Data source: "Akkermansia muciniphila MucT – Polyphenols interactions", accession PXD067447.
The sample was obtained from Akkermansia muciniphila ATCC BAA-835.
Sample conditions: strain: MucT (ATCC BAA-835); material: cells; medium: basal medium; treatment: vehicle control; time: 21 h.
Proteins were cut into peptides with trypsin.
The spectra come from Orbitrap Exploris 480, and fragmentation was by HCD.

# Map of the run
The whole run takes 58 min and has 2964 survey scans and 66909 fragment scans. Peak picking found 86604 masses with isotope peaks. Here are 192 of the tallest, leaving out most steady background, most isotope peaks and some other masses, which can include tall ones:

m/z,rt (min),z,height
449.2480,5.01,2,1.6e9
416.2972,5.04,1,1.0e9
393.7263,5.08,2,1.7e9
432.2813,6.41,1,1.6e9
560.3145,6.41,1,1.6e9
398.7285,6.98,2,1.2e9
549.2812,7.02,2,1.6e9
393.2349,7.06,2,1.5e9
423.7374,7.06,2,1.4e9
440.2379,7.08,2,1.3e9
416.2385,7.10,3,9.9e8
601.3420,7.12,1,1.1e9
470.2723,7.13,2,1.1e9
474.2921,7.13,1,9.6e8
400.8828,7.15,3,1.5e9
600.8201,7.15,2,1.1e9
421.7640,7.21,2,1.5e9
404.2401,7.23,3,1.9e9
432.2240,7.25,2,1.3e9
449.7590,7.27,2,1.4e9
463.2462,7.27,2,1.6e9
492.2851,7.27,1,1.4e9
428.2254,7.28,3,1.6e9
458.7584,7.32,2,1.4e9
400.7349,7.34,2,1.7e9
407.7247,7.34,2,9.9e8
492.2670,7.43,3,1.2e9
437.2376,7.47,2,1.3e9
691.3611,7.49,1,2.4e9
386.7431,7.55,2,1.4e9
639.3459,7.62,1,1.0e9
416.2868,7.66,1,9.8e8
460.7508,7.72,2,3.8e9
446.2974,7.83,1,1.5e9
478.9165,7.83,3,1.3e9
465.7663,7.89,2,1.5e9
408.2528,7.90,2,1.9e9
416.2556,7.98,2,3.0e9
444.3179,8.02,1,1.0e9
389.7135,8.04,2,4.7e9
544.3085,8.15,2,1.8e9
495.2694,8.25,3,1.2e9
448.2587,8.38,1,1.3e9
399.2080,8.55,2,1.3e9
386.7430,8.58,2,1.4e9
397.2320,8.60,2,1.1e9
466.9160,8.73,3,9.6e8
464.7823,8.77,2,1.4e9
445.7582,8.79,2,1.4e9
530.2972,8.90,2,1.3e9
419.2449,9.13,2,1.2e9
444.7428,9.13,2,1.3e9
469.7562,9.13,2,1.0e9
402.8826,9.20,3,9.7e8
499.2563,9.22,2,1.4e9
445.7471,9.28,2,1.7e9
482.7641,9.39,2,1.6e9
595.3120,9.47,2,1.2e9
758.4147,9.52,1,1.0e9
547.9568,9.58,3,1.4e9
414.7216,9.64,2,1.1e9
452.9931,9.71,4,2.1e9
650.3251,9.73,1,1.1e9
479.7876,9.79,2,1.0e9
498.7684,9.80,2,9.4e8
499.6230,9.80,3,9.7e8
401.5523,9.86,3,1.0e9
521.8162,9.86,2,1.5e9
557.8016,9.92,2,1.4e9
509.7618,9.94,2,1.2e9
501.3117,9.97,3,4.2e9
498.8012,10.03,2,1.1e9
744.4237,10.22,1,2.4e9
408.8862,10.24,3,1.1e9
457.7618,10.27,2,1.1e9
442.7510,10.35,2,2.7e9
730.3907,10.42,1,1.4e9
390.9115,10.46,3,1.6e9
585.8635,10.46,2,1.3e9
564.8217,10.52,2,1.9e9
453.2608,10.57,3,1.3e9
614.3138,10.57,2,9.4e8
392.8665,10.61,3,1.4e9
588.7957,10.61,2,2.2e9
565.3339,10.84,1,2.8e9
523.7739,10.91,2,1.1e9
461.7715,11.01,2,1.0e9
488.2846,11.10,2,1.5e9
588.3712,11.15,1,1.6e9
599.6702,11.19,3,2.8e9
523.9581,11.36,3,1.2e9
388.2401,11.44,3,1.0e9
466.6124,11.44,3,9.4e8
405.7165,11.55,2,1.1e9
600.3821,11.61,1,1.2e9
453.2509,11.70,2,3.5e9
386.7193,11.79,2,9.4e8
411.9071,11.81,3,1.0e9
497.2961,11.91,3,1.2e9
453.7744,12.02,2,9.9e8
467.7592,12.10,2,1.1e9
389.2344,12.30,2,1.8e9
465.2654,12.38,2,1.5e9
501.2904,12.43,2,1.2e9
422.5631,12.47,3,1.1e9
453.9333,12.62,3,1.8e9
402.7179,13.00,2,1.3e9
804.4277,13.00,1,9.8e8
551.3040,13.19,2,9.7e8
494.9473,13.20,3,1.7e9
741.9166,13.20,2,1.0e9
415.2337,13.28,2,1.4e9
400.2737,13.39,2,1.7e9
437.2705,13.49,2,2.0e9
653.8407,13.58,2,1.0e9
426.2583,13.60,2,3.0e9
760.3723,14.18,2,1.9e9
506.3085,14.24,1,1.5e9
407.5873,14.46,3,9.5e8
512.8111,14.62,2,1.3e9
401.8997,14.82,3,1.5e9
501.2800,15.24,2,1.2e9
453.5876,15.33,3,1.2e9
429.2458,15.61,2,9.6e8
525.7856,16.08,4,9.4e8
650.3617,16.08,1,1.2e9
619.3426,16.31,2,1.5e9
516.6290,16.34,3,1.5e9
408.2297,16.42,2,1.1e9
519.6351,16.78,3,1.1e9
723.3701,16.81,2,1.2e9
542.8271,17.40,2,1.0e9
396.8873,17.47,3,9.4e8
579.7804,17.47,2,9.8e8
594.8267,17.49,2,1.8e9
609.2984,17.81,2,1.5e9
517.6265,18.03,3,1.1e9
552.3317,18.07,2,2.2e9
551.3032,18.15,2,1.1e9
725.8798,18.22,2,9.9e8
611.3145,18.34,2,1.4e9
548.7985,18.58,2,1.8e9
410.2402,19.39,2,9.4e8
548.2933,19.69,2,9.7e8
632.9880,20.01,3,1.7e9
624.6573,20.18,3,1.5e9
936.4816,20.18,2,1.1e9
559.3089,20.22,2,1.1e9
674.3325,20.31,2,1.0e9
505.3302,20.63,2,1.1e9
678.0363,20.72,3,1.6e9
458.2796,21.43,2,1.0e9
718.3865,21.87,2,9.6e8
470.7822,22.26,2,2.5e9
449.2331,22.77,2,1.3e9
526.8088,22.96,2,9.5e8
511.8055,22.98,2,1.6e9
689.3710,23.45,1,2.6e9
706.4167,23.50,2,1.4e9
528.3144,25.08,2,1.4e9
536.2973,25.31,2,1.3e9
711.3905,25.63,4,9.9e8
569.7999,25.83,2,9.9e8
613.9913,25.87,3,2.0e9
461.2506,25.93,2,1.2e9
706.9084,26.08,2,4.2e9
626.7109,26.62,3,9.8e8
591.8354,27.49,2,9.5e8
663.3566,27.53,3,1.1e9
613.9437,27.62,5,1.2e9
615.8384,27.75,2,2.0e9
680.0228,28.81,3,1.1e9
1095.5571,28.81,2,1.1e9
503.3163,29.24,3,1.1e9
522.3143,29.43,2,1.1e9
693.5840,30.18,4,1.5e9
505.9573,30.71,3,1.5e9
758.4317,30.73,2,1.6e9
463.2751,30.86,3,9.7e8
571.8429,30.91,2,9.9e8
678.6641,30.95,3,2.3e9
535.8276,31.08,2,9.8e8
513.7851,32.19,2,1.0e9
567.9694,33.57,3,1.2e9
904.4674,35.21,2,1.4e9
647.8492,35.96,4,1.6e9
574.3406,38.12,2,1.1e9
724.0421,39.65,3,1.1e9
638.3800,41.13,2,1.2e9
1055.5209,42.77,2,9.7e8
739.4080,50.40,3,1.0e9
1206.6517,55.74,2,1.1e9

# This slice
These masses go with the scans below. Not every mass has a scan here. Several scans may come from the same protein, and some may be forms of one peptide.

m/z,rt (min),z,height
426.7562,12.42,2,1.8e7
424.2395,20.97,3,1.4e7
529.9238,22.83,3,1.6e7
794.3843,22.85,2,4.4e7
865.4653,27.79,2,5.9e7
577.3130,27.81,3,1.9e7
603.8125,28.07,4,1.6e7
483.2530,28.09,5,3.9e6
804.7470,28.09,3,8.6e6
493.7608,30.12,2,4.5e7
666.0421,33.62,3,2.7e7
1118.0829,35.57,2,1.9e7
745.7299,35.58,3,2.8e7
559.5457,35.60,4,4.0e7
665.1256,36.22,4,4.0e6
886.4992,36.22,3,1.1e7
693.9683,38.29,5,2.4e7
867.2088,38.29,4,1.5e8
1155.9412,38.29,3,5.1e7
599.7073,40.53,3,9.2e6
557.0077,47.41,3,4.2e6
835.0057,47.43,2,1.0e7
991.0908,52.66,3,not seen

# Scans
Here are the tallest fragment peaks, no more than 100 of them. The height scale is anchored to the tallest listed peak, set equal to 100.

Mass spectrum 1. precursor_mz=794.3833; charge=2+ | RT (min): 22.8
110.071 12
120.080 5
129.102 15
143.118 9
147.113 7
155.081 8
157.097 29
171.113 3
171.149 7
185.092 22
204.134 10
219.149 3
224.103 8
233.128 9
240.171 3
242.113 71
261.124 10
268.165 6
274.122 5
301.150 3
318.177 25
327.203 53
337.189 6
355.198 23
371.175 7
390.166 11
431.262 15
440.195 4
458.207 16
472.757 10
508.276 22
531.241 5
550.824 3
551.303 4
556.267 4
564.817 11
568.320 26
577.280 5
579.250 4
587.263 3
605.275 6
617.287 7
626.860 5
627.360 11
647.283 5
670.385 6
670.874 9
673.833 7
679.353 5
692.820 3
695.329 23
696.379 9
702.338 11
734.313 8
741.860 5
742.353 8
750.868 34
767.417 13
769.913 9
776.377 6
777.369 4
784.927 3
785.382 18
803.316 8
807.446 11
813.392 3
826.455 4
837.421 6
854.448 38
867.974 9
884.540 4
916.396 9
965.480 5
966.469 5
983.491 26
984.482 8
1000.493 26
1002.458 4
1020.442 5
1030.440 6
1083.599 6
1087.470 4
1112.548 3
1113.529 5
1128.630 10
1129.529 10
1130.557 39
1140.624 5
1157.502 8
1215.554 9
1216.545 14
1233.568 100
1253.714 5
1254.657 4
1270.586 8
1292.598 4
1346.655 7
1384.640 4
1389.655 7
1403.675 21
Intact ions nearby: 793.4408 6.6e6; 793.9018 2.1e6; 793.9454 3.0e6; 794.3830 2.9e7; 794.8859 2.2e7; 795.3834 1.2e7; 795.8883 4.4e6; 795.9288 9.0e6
Putative peptide: SPGICFESAQHLNGK
Certainty: almost certain, 99%
Identified fragments: {"imm(H)": 110.071, "imm(F)": 120.080, "y1-H2O": 129.102, "int(GI-CO)": 143.118, "y1": 147.113, "int(PG)": 155.081, "a2": 157.097, "int(GI)": 171.113, "b2": 185.092, "y2": 204.134, "b3-H2O": 224.103, "b3": 242.113, "int(PGI)": 268.165, "int(GIC)": 274.122, "y3-NH3": 301.150, "y3": 318.177, "a4": 327.203, "b4-H2O": 337.189, "b4": 355.198, "int(PGIC)": 371.175, "y4": 431.262, "b5-H2O": 440.195, "b5": 458.207, "y5": 568.320, "a6": 577.280, "b11 2+": 579.250, "b6-H2O": 587.263, "b6": 605.275, "y11 2+": 617.287, "int(PGICFE)": 647.283, "y12 2+": 673.833, "y6-NH3": 679.353, "b13 2+": 692.820, "y6": 696.379, "y13 2+": 702.338, "b7": 734.313, "y14-H2O 2+": 741.860, "y14-NH3 2+": 742.353, "y14 2+": 750.868, "y7": 767.417, "parent-H2O 2+": 785.382, "y8-NH3": 837.421, "y8": 854.448, "y9-H2O": 965.480, "y9-NH3": 966.469, "y9": 983.491, "b10": 1020.442, "y10-H2O": 1112.548, "y10-NH3": 1113.529, "y10": 1130.557, "b11": 1157.502, "y11-H2O": 1215.554, "y11-NH3": 1216.545, "y11": 1233.568, "b12": 1270.586, "y12": 1346.655, "b13": 1384.640, "y13": 1403.675}
Probably mixed in: VVPYEPCYKNTFK [z=2] - y8 1000.493, y9 1129.529, y10 1292.598, y11 1389.655

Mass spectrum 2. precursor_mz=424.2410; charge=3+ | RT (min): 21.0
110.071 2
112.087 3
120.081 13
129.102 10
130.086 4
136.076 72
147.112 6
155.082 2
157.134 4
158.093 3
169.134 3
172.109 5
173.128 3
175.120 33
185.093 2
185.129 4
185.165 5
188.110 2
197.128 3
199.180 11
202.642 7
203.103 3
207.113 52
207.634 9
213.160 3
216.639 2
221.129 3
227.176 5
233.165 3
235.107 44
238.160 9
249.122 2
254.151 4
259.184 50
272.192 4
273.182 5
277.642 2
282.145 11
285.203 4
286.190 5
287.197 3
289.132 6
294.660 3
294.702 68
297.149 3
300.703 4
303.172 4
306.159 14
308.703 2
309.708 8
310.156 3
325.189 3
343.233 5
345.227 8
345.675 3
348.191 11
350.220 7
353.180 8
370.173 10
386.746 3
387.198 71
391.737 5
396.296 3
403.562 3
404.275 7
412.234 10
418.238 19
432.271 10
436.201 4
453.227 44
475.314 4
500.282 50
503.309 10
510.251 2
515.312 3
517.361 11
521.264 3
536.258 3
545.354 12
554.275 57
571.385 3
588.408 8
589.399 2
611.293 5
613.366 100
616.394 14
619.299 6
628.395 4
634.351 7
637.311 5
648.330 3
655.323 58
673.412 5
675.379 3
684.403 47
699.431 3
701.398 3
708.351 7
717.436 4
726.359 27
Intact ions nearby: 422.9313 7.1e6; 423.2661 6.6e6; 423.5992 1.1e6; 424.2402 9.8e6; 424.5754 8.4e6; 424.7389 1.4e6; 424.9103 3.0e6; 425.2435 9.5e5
Putative peptide: RKFLATTFMR
Certainty: almost certain, 99%
Identified fragments: {"imm(R-NH3)": 112.087, "imm(F)": 120.081, "y1-NH3": 158.093, "y1": 175.120, "b3-H2O 2+": 207.634, "b3 2+": 216.639, "b4 2+": 273.182, "y4 2+": 277.642, "b2": 285.203, "y2-NH3": 289.132, "y2": 306.159, "b5 2+": 308.703, "b6-H2O 2+": 350.220, "a3": 404.275, "parent-H2O 3+": 418.238, "b3": 432.271, "y3-NH3": 436.201, "y3": 453.227, "a4": 517.361, "y4-H2O": 536.258, "b4": 545.354, "y4": 554.275, "b5": 616.394, "y5-H2O": 637.311, "y5": 655.323, "b6-H2O": 699.431, "y6-H2O": 708.351, "b6": 717.436, "y6": 726.359}

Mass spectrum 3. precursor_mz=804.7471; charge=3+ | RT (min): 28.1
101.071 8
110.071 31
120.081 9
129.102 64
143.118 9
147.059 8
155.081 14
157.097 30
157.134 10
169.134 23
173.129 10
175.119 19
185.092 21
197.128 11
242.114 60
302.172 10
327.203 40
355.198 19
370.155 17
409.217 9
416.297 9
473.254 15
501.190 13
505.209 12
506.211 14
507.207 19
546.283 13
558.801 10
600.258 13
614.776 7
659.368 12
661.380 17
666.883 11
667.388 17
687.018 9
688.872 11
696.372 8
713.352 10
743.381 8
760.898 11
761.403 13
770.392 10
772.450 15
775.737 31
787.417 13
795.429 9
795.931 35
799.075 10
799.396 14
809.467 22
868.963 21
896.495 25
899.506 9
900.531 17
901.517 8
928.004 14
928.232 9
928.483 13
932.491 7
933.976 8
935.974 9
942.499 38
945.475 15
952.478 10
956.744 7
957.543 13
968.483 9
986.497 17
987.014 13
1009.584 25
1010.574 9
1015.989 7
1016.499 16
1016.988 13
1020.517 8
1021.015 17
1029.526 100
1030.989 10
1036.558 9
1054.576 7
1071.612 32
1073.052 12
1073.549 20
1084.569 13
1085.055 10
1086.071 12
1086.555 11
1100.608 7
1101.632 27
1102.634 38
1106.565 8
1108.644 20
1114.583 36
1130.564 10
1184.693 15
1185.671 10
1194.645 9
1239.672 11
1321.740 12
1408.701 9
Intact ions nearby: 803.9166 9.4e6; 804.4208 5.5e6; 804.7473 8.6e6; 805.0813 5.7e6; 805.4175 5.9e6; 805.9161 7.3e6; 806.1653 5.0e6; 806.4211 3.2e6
Relative to scan 1, this peptide measures about 824.47 Da heavier. The peaks in common include that scan's b2, b3 and b4. Moved by the same mass, divided by the ion's charge: scan 1's y11 2+ to 1029.526 (y17 2+ here), y12 2+ to 1086.071 (y18 2+ here), y13 2+ to 1114.583 (y19 2+ here).
Putative peptide: SPGIC[Propionamide]FESAQHLNGKLLHSFR
Certainty: highly likely, 90%
Identified fragments: {"imm(Q)": 101.071, "imm(H)": 110.071, "imm(F)": 120.081, "a2": 157.097, "y1": 175.119, "b2": 185.092, "b3": 242.114, "a4": 327.203, "b4": 355.198, "y3": 409.217, "y4": 546.283, "b11 2+": 614.776, "y5": 659.368, "y11 2+": 661.380, "y19 3+": 743.381, "y6": 772.450, "y20 3+": 775.737, "y14-H2O 2+": 795.429, "y14-NH3 2+": 795.931, "parent-NH3 3+": 799.075, "y15 2+": 868.963, "y7": 900.531, "b17 2+": 933.976, "y16 2+": 942.499, "y17-H2O 2+": 1020.517, "y17-NH3 2+": 1021.015, "y17 2+": 1029.526, "y9-NH3": 1054.576, "y9": 1071.612, "y18 2+": 1086.071, "y19 2+": 1114.583, "y10": 1184.693, "y11": 1321.740}

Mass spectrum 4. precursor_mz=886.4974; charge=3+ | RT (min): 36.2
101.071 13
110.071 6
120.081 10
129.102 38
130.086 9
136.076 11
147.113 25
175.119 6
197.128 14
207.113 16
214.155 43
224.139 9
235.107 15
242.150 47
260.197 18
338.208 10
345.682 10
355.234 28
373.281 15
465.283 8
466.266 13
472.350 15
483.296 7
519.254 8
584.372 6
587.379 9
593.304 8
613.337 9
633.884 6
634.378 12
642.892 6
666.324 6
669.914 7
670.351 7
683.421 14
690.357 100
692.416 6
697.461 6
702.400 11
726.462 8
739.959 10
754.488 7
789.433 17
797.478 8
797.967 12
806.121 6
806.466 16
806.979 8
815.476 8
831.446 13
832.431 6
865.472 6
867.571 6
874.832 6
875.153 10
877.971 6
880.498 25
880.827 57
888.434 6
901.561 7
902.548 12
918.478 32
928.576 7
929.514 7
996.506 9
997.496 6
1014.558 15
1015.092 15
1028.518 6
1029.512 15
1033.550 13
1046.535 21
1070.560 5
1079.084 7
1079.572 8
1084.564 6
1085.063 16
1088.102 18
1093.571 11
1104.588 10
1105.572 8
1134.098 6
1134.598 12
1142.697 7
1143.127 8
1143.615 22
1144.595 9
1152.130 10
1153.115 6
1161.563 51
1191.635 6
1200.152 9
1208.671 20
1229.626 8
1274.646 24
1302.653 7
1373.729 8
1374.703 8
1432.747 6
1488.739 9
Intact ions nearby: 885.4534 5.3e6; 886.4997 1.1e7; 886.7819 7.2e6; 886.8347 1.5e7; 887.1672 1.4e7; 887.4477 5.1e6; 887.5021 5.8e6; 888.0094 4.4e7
Putative peptide: QLLQFGIKKIDVIDQSEDDVLIK
Certainty: almost certain, 99%
Identified fragments: {"a1": 101.071, "imm(F)": 120.081, "y1-H2O": 129.102, "y1-NH3": 130.086, "y1": 147.113, "a2": 214.155, "b2-H2O": 224.139, "b2": 242.150, "y2": 260.197, "b3-NH3": 338.208, "b3": 355.234, "y3": 373.281, "b4-H2O": 465.283, "b4-NH3": 466.266, "y4": 472.350, "b4": 483.296, "y5": 587.379, "b5-NH3": 613.337, "b11-H2O 2+": 633.884, "b11-NH3 2+": 634.378, "b11 2+": 642.892, "b6-NH3": 670.351, "b12-H2O 2+": 683.421, "b12 2+": 692.416, "y6": 702.400, "b13-H2O 2+": 739.959, "b14-H2O 2+": 797.478, "b14-NH3 2+": 797.967, "y21 3+": 806.121, "y7": 831.446, "y15 2+": 865.472, "parent-H2O 3+": 880.498, "parent-NH3 3+": 880.827, "y8": 918.478, "y16 2+": 929.514, "y18 2+": 1014.558, "y9-H2O": 1028.518, "y9-NH3": 1029.512, "y9": 1046.535, "y19-H2O 2+": 1079.084, "b19-H2O 2+": 1084.564, "b19-NH3 2+": 1085.063, "y19 2+": 1088.102, "b19 2+": 1093.571, "b20-H2O 2+": 1134.098, "b20-NH3 2+": 1134.598, "y20-NH3 2+": 1143.615, "y20 2+": 1152.130, "y10": 1161.563, "y21-NH3 2+": 1200.152, "y21 2+": 1208.671, "y11": 1274.646, "y12": 1373.729, "y13": 1488.739}

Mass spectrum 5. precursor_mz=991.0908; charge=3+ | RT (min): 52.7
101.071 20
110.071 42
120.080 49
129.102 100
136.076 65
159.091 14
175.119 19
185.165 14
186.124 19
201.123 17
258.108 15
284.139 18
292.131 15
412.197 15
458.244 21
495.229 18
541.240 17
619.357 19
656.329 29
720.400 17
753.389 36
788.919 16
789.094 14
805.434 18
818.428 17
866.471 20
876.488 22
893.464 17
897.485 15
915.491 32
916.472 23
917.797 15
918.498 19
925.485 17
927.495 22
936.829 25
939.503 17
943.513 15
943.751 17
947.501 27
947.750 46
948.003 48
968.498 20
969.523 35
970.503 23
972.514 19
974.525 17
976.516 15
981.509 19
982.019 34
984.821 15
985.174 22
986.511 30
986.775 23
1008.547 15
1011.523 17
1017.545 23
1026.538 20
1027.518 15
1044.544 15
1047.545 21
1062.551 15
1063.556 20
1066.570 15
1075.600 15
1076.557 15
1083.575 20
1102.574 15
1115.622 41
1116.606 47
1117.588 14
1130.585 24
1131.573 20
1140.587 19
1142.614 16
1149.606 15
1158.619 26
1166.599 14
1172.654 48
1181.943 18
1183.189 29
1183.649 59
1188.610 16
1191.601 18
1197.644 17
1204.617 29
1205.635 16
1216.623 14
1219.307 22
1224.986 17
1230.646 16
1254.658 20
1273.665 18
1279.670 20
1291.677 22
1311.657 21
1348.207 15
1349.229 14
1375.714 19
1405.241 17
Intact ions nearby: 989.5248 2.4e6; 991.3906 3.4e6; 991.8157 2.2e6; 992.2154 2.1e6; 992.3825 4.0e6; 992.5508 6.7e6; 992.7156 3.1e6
Putative peptide: unidentified

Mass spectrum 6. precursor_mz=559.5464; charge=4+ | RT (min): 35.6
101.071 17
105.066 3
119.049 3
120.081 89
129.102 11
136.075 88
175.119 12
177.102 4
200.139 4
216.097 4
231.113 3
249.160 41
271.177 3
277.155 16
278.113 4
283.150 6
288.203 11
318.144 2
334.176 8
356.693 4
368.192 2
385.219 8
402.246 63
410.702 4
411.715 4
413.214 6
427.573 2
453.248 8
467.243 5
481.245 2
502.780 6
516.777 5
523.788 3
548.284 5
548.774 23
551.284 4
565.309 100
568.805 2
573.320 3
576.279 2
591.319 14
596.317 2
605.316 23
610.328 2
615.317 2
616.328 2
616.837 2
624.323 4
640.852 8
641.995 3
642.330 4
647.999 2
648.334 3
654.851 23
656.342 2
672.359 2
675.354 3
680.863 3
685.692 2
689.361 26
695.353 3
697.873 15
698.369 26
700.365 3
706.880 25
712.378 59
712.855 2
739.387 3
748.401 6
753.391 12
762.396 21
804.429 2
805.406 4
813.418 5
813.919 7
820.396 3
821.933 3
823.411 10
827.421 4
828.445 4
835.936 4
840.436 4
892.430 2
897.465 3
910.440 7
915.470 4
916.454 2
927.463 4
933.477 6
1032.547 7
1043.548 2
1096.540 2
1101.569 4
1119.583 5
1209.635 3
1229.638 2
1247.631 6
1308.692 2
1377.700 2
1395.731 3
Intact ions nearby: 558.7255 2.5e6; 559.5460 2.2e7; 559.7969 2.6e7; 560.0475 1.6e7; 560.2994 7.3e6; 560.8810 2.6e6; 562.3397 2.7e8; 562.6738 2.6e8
Putative peptide: YLGFKTDRDIVSQFYNIR
Certainty: almost certain, 99%
Identified fragments: {"imm(Q)": 101.071, "imm(F)": 120.081, "imm(Y)": 136.075, "y1": 175.119, "int(SQ)": 216.097, "a2": 249.160, "y2-NH3": 271.177, "b2": 277.155, "int(YN)": 278.113, "y2": 288.203, "b3": 334.176, "y5 2+": 356.693, "y3-NH3": 385.219, "y3": 402.246, "b7 2+": 413.214, "a4": 453.248, "b4": 481.245, "y4-NH3": 548.284, "b9 2+": 548.774, "y4": 565.309, "b10-H2O 2+": 596.317, "b10 2+": 605.316, "b11 2+": 654.851, "b12-H2O 2+": 689.361, "y5-NH3": 695.353, "b12 2+": 698.369, "y5": 712.378, "b13-H2O 2+": 753.391, "b13 2+": 762.396, "y13-NH3 2+": 805.406, "y13 2+": 813.919, "y6-NH3": 823.411, "b14-NH3 2+": 827.421, "b14 2+": 835.936, "y6": 840.436, "y7-NH3": 910.440, "y7": 927.463, "b9": 1096.540, "b10": 1209.635, "b11": 1308.692, "b12": 1395.731}

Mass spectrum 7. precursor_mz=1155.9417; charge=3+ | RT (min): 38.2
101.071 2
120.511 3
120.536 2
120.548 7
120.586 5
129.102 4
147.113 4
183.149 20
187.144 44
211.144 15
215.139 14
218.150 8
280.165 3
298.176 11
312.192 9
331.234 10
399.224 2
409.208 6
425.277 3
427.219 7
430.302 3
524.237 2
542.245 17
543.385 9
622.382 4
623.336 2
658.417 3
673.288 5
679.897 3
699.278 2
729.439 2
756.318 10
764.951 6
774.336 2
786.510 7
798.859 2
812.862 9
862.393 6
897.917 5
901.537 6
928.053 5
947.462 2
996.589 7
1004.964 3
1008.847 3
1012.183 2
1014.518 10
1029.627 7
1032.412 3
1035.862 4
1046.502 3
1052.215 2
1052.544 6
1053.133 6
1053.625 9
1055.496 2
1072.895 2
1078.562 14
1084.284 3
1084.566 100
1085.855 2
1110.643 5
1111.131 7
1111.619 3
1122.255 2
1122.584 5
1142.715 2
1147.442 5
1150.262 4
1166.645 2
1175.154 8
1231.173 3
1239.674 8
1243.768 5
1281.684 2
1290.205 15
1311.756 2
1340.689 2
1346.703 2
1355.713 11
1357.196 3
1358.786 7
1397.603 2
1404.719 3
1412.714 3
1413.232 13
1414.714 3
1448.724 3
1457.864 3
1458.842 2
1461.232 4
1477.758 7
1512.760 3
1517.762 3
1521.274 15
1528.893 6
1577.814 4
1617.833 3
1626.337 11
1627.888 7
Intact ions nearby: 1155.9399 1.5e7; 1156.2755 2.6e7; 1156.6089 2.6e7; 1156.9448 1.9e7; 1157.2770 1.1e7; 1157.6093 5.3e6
Putative peptide: TLPLSEDMTEEDLHNLVAVDTIKDKDLVLAK
Certainty: almost certain, 99%
Identified fragments: {"y1-H2O": 129.102, "y1": 147.113, "int(LP-CO)": 183.149, "a2": 187.144, "int(LP)": 211.144, "b2": 215.139, "y2": 218.150, "int(PLS-H2O)": 280.165, "int(PLS)": 298.176, "b3": 312.192, "y3": 331.234, "b4": 425.277, "int(PLSE)": 427.219, "y4": 430.302, "int(PLSED)": 542.245, "y5": 543.385, "y11 2+": 622.382, "b6-H2O": 623.336, "y6": 658.417, "int(PLSEDM)": 673.288, "y12 2+": 679.897, "y13 2+": 729.439, "y14 2+": 764.951, "y7": 786.510, "y8": 901.537, "y17 2+": 928.053, "y18 2+": 996.589, "y9": 1029.627, "y28 3+": 1052.215, "y28 3+ isotope": 1052.544, "y19 2+": 1053.133, "y29 3+": 1084.566, "y20 2+": 1110.643, "y30 3+": 1122.255, "y30 3+ isotope": 1122.584, "y10": 1142.715, "parent-NH3 3+": 1150.262, "y21-NH3 2+": 1166.645, "y21 2+": 1175.154, "y22-NH3 2+": 1231.173, "y22 2+": 1239.674, "y11": 1243.768, "y23-NH3 2+": 1281.684, "y23 2+": 1290.205, "y24-H2O 2+": 1346.703, "y24 2+": 1355.713, "y12": 1358.786, "b25 2+": 1404.719, "y25 2+": 1413.232, "y13": 1457.864, "y26 2+": 1477.758, "y27-NH3 2+": 1512.760, "y27 2+": 1521.274, "y14": 1528.893, "y28 2+": 1577.814, "y29-NH3 2+": 1617.833, "y29 2+": 1626.337}

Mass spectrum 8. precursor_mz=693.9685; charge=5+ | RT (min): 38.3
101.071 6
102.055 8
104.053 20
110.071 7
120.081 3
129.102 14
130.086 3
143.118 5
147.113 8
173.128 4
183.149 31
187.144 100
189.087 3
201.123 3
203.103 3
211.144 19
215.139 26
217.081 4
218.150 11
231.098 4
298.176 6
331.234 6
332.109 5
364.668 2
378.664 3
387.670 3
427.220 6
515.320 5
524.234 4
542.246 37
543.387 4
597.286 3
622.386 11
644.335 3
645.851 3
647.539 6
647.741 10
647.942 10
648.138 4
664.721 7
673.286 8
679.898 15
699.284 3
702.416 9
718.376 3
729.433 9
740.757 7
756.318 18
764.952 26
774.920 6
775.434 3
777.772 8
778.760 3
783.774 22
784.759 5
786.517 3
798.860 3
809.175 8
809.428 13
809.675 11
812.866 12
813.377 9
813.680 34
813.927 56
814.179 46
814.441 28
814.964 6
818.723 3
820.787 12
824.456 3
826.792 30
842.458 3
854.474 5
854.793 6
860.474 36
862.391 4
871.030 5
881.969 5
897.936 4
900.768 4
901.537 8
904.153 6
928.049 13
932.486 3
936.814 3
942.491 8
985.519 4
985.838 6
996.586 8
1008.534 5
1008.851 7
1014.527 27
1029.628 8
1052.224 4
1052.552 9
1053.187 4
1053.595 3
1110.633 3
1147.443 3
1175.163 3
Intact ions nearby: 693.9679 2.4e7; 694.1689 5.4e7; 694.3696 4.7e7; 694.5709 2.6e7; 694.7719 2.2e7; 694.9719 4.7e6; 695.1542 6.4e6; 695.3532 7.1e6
Same neutral mass as scan 7, at another charge and at about the same time. The peaks in common include that scan's y12 2+, y13 2+, y14 2+, y17 2+, y18 2+, y20 2+, y21 2+ and y28 3+.
Putative peptide: TLPLSEDMTEEDLHNLVAVDTIKDKDLVLAK
Certainty: almost certain, 99%
Identified fragments: {"imm(E)": 102.055, "imm(M)": 104.053, "imm(H)": 110.071, "y1-H2O": 129.102, "y1-NH3": 130.086, "y1": 147.113, "int(LP-CO)": 183.149, "a2": 187.144, "int(SE-CO)": 189.087, "y2-NH3": 201.123, "int(TE-CO)": 203.103, "int(LP)": 211.144, "b2": 215.139, "int(SE)": 217.081, "y2": 218.150, "int(TE)": 231.098, "int(PLS)": 298.176, "y3": 331.234, "int(SED)": 332.109, "int(PLSE)": 427.220, "y9 2+": 515.320, "int(PLSED)": 542.246, "y5": 543.387, "y11 2+": 622.386, "y18 3+": 664.721, "int(PLSEDM)": 673.286, "y12 2+": 679.898, "y19 3+": 702.416, "y13 2+": 729.433, "y20 3+": 740.757, "y14 2+": 764.952, "y21 3+": 783.774, "y7": 786.517, "y22 3+": 826.792, "y23 3+": 860.474, "y16 2+": 871.030, "y8": 901.537, "y24 3+": 904.153, "y17 2+": 928.049, "b25 3+": 936.814, "y25 3+": 942.491, "y18 2+": 996.586, "y27 3+": 1014.527, "y9": 1029.628, "y28 3+": 1052.224, "y28 3+ isotope": 1052.552, "y20 2+": 1110.633, "y21 2+": 1175.163}

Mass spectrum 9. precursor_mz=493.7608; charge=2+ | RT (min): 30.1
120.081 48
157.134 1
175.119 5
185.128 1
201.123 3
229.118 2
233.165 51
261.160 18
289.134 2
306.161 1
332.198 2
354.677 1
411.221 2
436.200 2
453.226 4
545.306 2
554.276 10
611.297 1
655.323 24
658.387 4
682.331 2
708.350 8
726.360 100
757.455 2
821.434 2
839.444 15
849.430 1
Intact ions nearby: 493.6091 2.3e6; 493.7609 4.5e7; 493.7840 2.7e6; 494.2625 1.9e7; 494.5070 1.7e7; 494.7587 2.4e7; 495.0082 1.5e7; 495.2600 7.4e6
Against scan 2, this peptide measures about 284.19 Da lighter. Recurring here: scan 2's y1, y2, y3, y4, y5 and y6. Shifted by that mass: that scan's b4 to 261.160 (b2 here), b5 to 332.198 (b3 here).
Putative peptide: FLATTFMR
Certainty: almost certain, 99%
Identified fragments: {"imm(F)": 120.081, "int(LA-CO)": 157.134, "y1": 175.119, "int(LA)": 185.128, "a2": 233.165, "b2": 261.160, "y2-NH3": 289.134, "y2": 306.161, "b3": 332.198, "y6-H2O 2+": 354.677, "y7-H2O 2+": 411.221, "y3-NH3": 436.200, "y3": 453.226, "y4": 554.276, "y5": 655.323, "y6-H2O": 708.350, "y6": 726.360, "y7-H2O": 821.434, "y7": 839.444}

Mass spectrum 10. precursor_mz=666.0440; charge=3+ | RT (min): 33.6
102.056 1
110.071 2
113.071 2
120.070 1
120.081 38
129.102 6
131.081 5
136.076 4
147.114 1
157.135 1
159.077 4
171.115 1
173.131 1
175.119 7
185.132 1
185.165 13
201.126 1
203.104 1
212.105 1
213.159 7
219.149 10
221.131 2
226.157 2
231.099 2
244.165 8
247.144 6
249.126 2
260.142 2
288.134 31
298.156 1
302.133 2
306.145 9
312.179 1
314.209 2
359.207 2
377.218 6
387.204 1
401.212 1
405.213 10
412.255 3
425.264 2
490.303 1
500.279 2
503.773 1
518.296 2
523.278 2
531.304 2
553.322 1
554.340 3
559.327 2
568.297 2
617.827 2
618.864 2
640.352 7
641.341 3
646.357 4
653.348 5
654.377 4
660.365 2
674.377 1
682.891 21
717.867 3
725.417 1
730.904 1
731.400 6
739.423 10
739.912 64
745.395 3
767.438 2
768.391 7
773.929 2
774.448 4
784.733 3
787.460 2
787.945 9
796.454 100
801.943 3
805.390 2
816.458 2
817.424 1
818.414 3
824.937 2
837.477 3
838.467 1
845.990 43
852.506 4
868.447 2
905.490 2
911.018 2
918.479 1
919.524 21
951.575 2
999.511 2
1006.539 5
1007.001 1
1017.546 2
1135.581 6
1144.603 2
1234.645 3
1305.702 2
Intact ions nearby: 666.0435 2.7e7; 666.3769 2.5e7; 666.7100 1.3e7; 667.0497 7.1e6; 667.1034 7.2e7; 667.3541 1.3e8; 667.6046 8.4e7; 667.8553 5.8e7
Putative peptide: GTFVINGAERVIVSQLHR
Certainty: almost certain, 99%
Identified fragments: {"imm(E)": 102.056, "imm(H)": 110.071, "imm(F)": 120.081, "a2": 131.081, "b2": 159.077, "y1": 175.119, "int(VI-CO)": 185.165, "int(VI)": 213.159, "int(FV-CO)": 219.149, "int(TF-CO)": 221.131, "int(FV)": 247.144, "int(TF)": 249.126, "b3-H2O": 288.134, "b3": 306.145, "y2": 312.179, "a4": 377.218, "b4-H2O": 387.204, "b4": 405.213, "y3": 425.264, "a5": 490.303, "b5": 518.296, "b10 2+": 523.278, "y4": 553.322, "y9 2+": 554.340, "y10 2+": 618.864, "y5": 640.352, "y11 2+": 654.377, "parent-NH3 3+": 660.365, "y12-NH3 2+": 674.377, "y12 2+": 682.891, "y13-H2O 2+": 730.904, "y13-NH3 2+": 731.400, "y6": 739.423, "y13 2+": 739.912, "y14-NH3 2+": 787.945, "y14 2+": 796.454, "y15-NH3 2+": 837.477, "y15 2+": 845.990, "y7": 852.506, "y16-NH3 2+": 911.018, "y16 2+": 919.524, "y8": 951.575, "b11": 1144.603}

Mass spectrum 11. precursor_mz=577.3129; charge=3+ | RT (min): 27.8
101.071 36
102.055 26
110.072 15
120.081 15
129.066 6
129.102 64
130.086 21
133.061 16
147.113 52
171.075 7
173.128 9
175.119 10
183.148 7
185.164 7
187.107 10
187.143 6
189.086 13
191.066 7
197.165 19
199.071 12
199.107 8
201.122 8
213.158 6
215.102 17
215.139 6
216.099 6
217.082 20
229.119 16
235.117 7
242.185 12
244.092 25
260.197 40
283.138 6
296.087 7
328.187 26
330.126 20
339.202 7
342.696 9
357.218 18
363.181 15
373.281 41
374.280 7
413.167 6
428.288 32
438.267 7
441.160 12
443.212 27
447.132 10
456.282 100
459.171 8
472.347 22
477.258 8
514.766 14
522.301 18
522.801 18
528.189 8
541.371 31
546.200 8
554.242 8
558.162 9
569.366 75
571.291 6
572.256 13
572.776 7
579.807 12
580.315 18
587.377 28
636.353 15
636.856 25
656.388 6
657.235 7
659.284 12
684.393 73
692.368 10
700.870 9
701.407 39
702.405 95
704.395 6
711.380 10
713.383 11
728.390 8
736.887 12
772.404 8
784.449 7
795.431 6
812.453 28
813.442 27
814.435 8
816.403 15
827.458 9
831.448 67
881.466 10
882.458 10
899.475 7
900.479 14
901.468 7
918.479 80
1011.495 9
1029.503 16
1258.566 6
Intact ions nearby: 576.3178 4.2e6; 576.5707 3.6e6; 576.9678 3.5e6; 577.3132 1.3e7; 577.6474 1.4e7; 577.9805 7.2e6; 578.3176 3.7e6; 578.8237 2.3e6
Against scan 4, this peptide measures about 927.55 Da lighter. Shared peaks include that scan's y1, y2, y3, y4, y5, y6, y7 and y8.
Putative peptide: KIDVIDQSEDDVLIK
Certainty: almost certain, 99%
Identified fragments: {"imm(Q)": 101.071, "imm(E)": 102.055, "y1-H2O": 129.102, "y1-NH3": 130.086, "y1": 147.113, "int(VI-CO)": 185.164, "int(DV-CO)": 187.107, "y3 2+": 187.143, "int(SE-CO)": 189.086, "int(SE-H2O)": 199.071, "int(ID-CO)": 201.122, "int(VI)": 213.158, "int(DV)": 215.102, "int(QS)": 216.099, "int(SE)": 217.082, "int(ID)": 229.119, "b2": 242.185, "int(DQ)": 244.092, "y2": 260.197, "int(IDV)": 328.187, "b3-H2O": 339.202, "b6 2+": 342.696, "b3": 357.218, "y3": 373.281, "a4": 428.288, "b4-H2O": 438.267, "int(DVID)": 443.212, "int(SEDD)": 447.132, "b4": 456.282, "int(EDDV)": 459.171, "y4": 472.347, "b9 2+": 514.766, "a5": 541.371, "b5": 569.366, "y10-NH3 2+": 572.776, "y5": 587.377, "b6": 684.393, "y6": 702.405, "b7-NH3": 795.431, "b7": 812.453, "y7-H2O": 813.442, "y7": 831.448, "b8-H2O": 881.466, "b8-NH3": 882.458, "b8": 899.475, "y8": 918.479, "b9-NH3": 1011.495, "y9-NH3": 1029.503}

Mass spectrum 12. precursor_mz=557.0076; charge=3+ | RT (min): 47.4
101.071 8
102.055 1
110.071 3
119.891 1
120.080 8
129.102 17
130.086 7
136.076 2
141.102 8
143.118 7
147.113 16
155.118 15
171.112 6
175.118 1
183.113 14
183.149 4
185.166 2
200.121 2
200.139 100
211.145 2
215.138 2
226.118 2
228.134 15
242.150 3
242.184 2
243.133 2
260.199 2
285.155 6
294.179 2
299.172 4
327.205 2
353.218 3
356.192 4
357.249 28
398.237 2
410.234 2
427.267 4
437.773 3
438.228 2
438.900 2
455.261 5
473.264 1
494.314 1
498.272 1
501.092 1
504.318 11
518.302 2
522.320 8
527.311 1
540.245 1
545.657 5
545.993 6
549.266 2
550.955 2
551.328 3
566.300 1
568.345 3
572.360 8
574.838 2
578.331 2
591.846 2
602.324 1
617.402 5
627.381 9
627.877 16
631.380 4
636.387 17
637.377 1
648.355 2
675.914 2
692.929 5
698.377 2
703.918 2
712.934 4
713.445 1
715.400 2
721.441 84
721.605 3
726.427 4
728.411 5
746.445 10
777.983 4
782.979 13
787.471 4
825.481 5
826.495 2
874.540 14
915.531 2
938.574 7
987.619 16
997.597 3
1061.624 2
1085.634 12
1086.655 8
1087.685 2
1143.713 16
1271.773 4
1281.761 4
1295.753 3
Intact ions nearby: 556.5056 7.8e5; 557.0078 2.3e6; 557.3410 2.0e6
Putative peptide: NIGLQGVLKEIFPIK
Certainty: almost certain, 99%
Identified fragments: {"imm(Q)": 101.071, "imm(E)": 102.055, "imm(F)": 120.080, "y1-H2O": 129.102, "y1-NH3": 130.086, "int(IG-CO)": 143.118, "y1": 147.113, "int(IG)": 171.112, "int(PI-CO)": 183.149, "a2": 200.139, "int(PI)": 211.145, "int(EI-CO)": 215.138, "b2": 228.134, "int(LQ)": 242.150, "y2-H2O": 242.184, "int(EI)": 243.133, "y2": 260.199, "b3": 285.155, "int(GLQ)": 299.172, "int(GLQG)": 356.192, "y3": 357.249, "b4": 398.237, "y7 2+": 437.773, "y8 2+": 494.314, "y4": 504.318, "parent-NH3 3+": 551.328, "y10 2+": 572.360, "b11-NH3 2+": 574.838, "y5": 617.402, "y11-H2O 2+": 627.381, "y11-NH3 2+": 627.877, "y11 2+": 636.387, "y12 2+": 692.929, "y13-NH3 2+": 712.934, "y13 2+": 721.441, "y6": 746.445, "y14 2+": 777.983, "y7": 874.540, "y8": 987.619, "y10": 1143.713, "y11": 1271.773}

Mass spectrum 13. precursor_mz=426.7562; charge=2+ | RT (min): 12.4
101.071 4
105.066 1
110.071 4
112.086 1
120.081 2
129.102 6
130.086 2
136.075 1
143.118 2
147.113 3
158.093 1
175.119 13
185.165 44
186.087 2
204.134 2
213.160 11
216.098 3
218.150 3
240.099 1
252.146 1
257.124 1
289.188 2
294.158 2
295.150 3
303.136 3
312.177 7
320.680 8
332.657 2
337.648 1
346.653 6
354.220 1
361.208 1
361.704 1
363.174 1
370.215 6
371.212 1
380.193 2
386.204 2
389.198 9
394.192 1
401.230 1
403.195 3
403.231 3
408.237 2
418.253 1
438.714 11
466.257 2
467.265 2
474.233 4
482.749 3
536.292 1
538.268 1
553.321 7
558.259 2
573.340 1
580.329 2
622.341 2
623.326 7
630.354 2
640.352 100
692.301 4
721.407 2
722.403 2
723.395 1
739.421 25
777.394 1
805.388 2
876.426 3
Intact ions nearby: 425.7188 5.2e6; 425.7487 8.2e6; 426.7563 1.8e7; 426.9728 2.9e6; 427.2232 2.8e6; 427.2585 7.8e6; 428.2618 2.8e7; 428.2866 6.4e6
Compared with scan 10, the neutral mass is about 1143.61 Da lighter. Recurring here: that scan's y1, y2, y4, y5 and y6.
Putative peptide: IVSQLHR
Certainty: almost certain, 99%
Identified fragments: {"imm(Q)": 101.071, "imm(H)": 110.071, "imm(R-NH3)": 112.086, "y1-NH3": 158.093, "y1": 175.119, "a2": 185.165, "b2": 213.160, "int(SQ)": 216.098, "y2-NH3": 295.150, "y2": 312.177, "y5 2+": 320.680, "y6-H2O 2+": 361.208, "y6-NH3 2+": 361.704, "y6 2+": 370.215, "y3-NH3": 408.237, "y4-NH3": 536.292, "y4": 553.321, "y5-H2O": 622.341, "y5-NH3": 623.326, "y5": 640.352, "y6-H2O": 721.407, "y6": 739.421}

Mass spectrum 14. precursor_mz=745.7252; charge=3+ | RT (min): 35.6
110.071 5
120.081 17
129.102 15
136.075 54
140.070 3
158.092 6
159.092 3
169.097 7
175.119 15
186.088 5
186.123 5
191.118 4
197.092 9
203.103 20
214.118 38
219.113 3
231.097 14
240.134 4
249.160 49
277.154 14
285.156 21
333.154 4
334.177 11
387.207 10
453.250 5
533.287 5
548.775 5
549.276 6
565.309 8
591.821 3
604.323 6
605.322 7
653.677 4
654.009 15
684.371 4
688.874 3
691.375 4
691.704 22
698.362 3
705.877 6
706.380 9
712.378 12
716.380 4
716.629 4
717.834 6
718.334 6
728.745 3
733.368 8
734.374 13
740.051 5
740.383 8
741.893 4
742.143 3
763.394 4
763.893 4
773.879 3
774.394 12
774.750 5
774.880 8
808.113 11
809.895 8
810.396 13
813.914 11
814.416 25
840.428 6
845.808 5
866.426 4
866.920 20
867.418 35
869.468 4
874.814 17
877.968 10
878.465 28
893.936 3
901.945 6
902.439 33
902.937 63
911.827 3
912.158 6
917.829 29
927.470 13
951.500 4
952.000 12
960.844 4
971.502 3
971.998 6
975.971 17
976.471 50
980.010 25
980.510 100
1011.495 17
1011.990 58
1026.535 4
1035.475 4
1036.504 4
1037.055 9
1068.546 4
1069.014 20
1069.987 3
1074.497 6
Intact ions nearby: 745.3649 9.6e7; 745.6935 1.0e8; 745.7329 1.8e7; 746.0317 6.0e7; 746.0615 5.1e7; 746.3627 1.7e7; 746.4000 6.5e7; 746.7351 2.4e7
Same neutral mass as scan 6, in a different charge state and at about the same time. Shared peaks include scan 6's b10 2+, b12 2+, y1, y4, y5, y6, y7 and y13 2+.
Putative peptide: YLGFKTDRDIVSQFYNIR
Certainty: almost certain, 99%
Identified fragments: {"imm(F)": 120.081, "imm(Y)": 136.075, "y1-NH3": 158.092, "y1": 175.119, "a2": 249.160, "b2": 277.154, "b3": 334.177, "b9 2+": 548.775, "b9 2+ isotope": 549.276, "y4": 565.309, "b10 2+": 605.322, "y16 3+": 653.677, "b12 2+": 698.362, "y11 2+": 705.877, "y11 2+ isotope": 706.380, "y5": 712.378, "parent-NH3 3+": 740.051, "parent-NH3 3+ isotope": 740.383, "y12 2+": 763.394, "y12 2+ isotope": 763.893, "y13 2+": 813.914, "y6": 840.428, "y14 2+": 877.968, "y7": 927.470, "y15 2+": 951.500, "y16-NH3 2+": 971.502, "y16-NH3 2+ isotope": 971.998, "y16 2+": 980.010, "y8": 1026.535}
Probably mixed in: VNAFANALARGDWDEAGVAMR [z=3] - b2 214.118, b3 285.156, y5 533.287, y6 604.323, y7 733.368

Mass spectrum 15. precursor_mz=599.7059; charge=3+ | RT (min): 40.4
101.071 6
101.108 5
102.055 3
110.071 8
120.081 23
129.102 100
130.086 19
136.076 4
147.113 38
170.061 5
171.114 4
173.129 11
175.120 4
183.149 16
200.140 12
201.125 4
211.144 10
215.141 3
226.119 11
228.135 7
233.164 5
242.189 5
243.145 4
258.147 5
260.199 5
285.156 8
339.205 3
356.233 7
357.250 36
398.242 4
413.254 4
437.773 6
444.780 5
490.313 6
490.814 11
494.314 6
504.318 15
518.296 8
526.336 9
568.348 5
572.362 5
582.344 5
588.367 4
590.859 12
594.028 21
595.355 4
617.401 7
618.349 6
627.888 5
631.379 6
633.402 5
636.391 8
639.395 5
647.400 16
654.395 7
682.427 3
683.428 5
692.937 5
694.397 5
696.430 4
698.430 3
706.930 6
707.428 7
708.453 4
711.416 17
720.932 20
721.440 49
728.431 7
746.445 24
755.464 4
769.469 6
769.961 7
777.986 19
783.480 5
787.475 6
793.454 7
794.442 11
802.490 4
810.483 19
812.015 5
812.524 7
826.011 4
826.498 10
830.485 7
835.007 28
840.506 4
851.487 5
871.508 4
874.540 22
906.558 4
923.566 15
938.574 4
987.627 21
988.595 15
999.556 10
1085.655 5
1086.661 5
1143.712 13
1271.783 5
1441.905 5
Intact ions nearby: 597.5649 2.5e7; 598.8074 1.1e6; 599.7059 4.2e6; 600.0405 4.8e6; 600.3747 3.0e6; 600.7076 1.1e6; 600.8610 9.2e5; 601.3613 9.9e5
Against scan 12, the neutral mass is about 128.09 Da heavier. The peaks in common include that scan's y8 2+, y10, y10 2+, y11, y11 2+, y12 2+, y13 2+ and y14 2+. Moved by the same mass: scan 12's b2 to 356.233 (b3 here), b3 to 413.254 (b4 here), b4 to 526.336 (b5 here).
Putative peptide: KNIGLQGVLKEIFPIK
Certainty: almost certain, 99%
Identified fragments: {"imm(Q)": 101.071, "a1": 101.108, "imm(E)": 102.055, "imm(F)": 120.081, "y1-H2O": 129.102, "y1-NH3": 130.086, "y1": 147.113, "int(IG)": 171.114, "int(PI-CO)": 183.149, "int(NI-CO)": 200.140, "int(PI)": 211.144, "b2-NH3": 226.119, "int(NI)": 228.135, "y2-H2O": 242.189, "b2": 243.145, "int(KE)": 258.147, "y2": 260.199, "int(NIG)": 285.156, "b3-NH3": 339.205, "b3": 356.233, "y3": 357.250, "int(NIGL)": 398.242, "b4": 413.254, "y7 2+": 437.773, "y8 2+": 494.314, "y4": 504.318, "int(KEIF)": 518.296, "b5": 526.336, "y10 2+": 572.362, "b11-NH3 2+": 582.344, "b11 2+": 590.859, "parent-NH3 3+": 594.028, "y5": 617.401, "y11 2+": 636.391, "b12 2+": 647.400, "b6": 654.395, "y12 2+": 692.937, "b7-NH3": 694.397, "b7": 711.416, "b13 2+": 720.932, "y13 2+": 721.440, "y6-H2O": 728.431, "y6": 746.445, "b14 2+": 769.469, "y14 2+": 777.986, "b8-NH3": 793.454, "b8": 810.483, "b15 2+": 826.011, "y15-NH3 2+": 826.498, "y15 2+": 835.007, "y7": 874.540, "b9": 923.566, "y8": 987.627, "y10": 1143.712, "y11": 1271.783}

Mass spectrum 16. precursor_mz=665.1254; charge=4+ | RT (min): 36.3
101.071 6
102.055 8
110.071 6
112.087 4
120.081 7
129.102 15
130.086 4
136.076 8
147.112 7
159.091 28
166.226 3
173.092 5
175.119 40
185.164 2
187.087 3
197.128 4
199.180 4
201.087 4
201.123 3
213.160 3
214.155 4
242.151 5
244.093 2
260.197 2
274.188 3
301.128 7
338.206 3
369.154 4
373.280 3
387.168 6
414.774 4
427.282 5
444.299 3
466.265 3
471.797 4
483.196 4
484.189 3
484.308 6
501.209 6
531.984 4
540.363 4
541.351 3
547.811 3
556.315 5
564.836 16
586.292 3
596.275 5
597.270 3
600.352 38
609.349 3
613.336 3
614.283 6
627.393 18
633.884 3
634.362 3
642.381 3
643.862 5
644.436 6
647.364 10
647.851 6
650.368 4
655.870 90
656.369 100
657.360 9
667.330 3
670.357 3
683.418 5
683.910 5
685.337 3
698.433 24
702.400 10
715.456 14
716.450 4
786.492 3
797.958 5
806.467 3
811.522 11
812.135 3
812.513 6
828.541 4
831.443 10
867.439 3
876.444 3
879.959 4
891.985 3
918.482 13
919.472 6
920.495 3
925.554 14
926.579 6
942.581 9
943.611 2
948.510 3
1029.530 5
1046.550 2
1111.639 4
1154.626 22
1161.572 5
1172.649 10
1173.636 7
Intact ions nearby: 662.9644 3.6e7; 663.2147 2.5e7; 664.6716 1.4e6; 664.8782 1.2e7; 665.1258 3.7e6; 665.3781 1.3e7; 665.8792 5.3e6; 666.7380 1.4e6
The same neutral mass as scan 4, in a different charge state and at about the same time. Shared peaks include that scan's y1, y2, y3, y6, y7, y8, y9 and y10.
Putative peptide: QLLQFGIKKIDVIDQSEDDVLIK
Certainty: highly likely, 90%
Identified fragments: {"a1": 101.071, "imm(E)": 102.055, "imm(F)": 120.081, "y1-H2O": 129.102, "y1-NH3": 130.086, "y1": 147.112, "a2": 214.155, "b2": 242.151, "y2": 260.197, "b3-NH3": 338.206, "y3": 373.280, "b4-NH3": 466.265, "b5-NH3": 613.336, "b11-H2O 2+": 633.884, "b11-NH3 2+": 634.362, "b6-NH3": 670.357, "b12-H2O 2+": 683.418, "b12-NH3 2+": 683.910, "y6": 702.400, "b14-NH3 2+": 797.958, "b14 2+": 806.467, "y7": 831.443, "y8": 918.482, "y16-H2O 2+": 920.495, "y9-NH3": 1029.530, "y9": 1046.550, "y10": 1161.572}

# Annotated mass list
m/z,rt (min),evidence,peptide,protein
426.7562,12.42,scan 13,IVSQLHR,rpoB
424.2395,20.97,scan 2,RKFLATTFMR,rpoB
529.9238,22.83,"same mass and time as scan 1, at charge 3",SPGICFESAQHLNGK,rpoB
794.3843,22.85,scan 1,SPGICFESAQHLNGK,rpoB
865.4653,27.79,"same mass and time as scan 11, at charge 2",KIDVIDQSEDDVLIK,rpoB
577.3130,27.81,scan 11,KIDVIDQSEDDVLIK,rpoB
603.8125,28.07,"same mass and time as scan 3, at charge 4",SPGIC[Propionamide]FESAQHLNGKLLHSFR,rpoB
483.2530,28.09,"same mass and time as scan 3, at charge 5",SPGIC[Propionamide]FESAQHLNGKLLHSFR,rpoB
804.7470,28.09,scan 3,SPGIC[Propionamide]FESAQHLNGKLLHSFR,rpoB
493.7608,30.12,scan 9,FLATTFMR,rpoB
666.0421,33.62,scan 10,GTFVINGAERVIVSQLHR,rpoB
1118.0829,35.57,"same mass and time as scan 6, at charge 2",YLGFKTDRDIVSQFYNIR,rpoB
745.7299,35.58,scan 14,YLGFKTDRDIVSQFYNIR,rpoB
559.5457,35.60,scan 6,YLGFKTDRDIVSQFYNIR,rpoB
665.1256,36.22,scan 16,QLLQFGIKKIDVIDQSEDDVLIK,rpoB
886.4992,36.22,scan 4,QLLQFGIKKIDVIDQSEDDVLIK,rpoB
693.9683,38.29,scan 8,TLPLSEDMTEEDLHNLVAVDTIKDKDLVLAK,rpoB
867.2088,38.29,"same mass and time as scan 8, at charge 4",TLPLSEDMTEEDLHNLVAVDTIKDKDLVLAK,rpoB
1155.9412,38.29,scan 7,TLPLSEDMTEEDLHNLVAVDTIKDKDLVLAK,rpoB
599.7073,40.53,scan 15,KNIGLQGVLKEIFPIK,rpoB
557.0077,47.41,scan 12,NIGLQGVLKEIFPIK,rpoB
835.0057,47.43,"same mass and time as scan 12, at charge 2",NIGLQGVLKEIFPIK,rpoB
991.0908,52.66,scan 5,unassigned,-

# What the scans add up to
- Scans 1, 2, 3, 4, 6, 7, 8, 9, 10, 11, 12, 13, 14, 15 and 16: 12 peptides of DNA-directed RNA polymerase subunit beta (rpoB, B2UQY2). These scans cover residues 41-56, 121-159, 189-247 and 259-281 of its 1312 residues.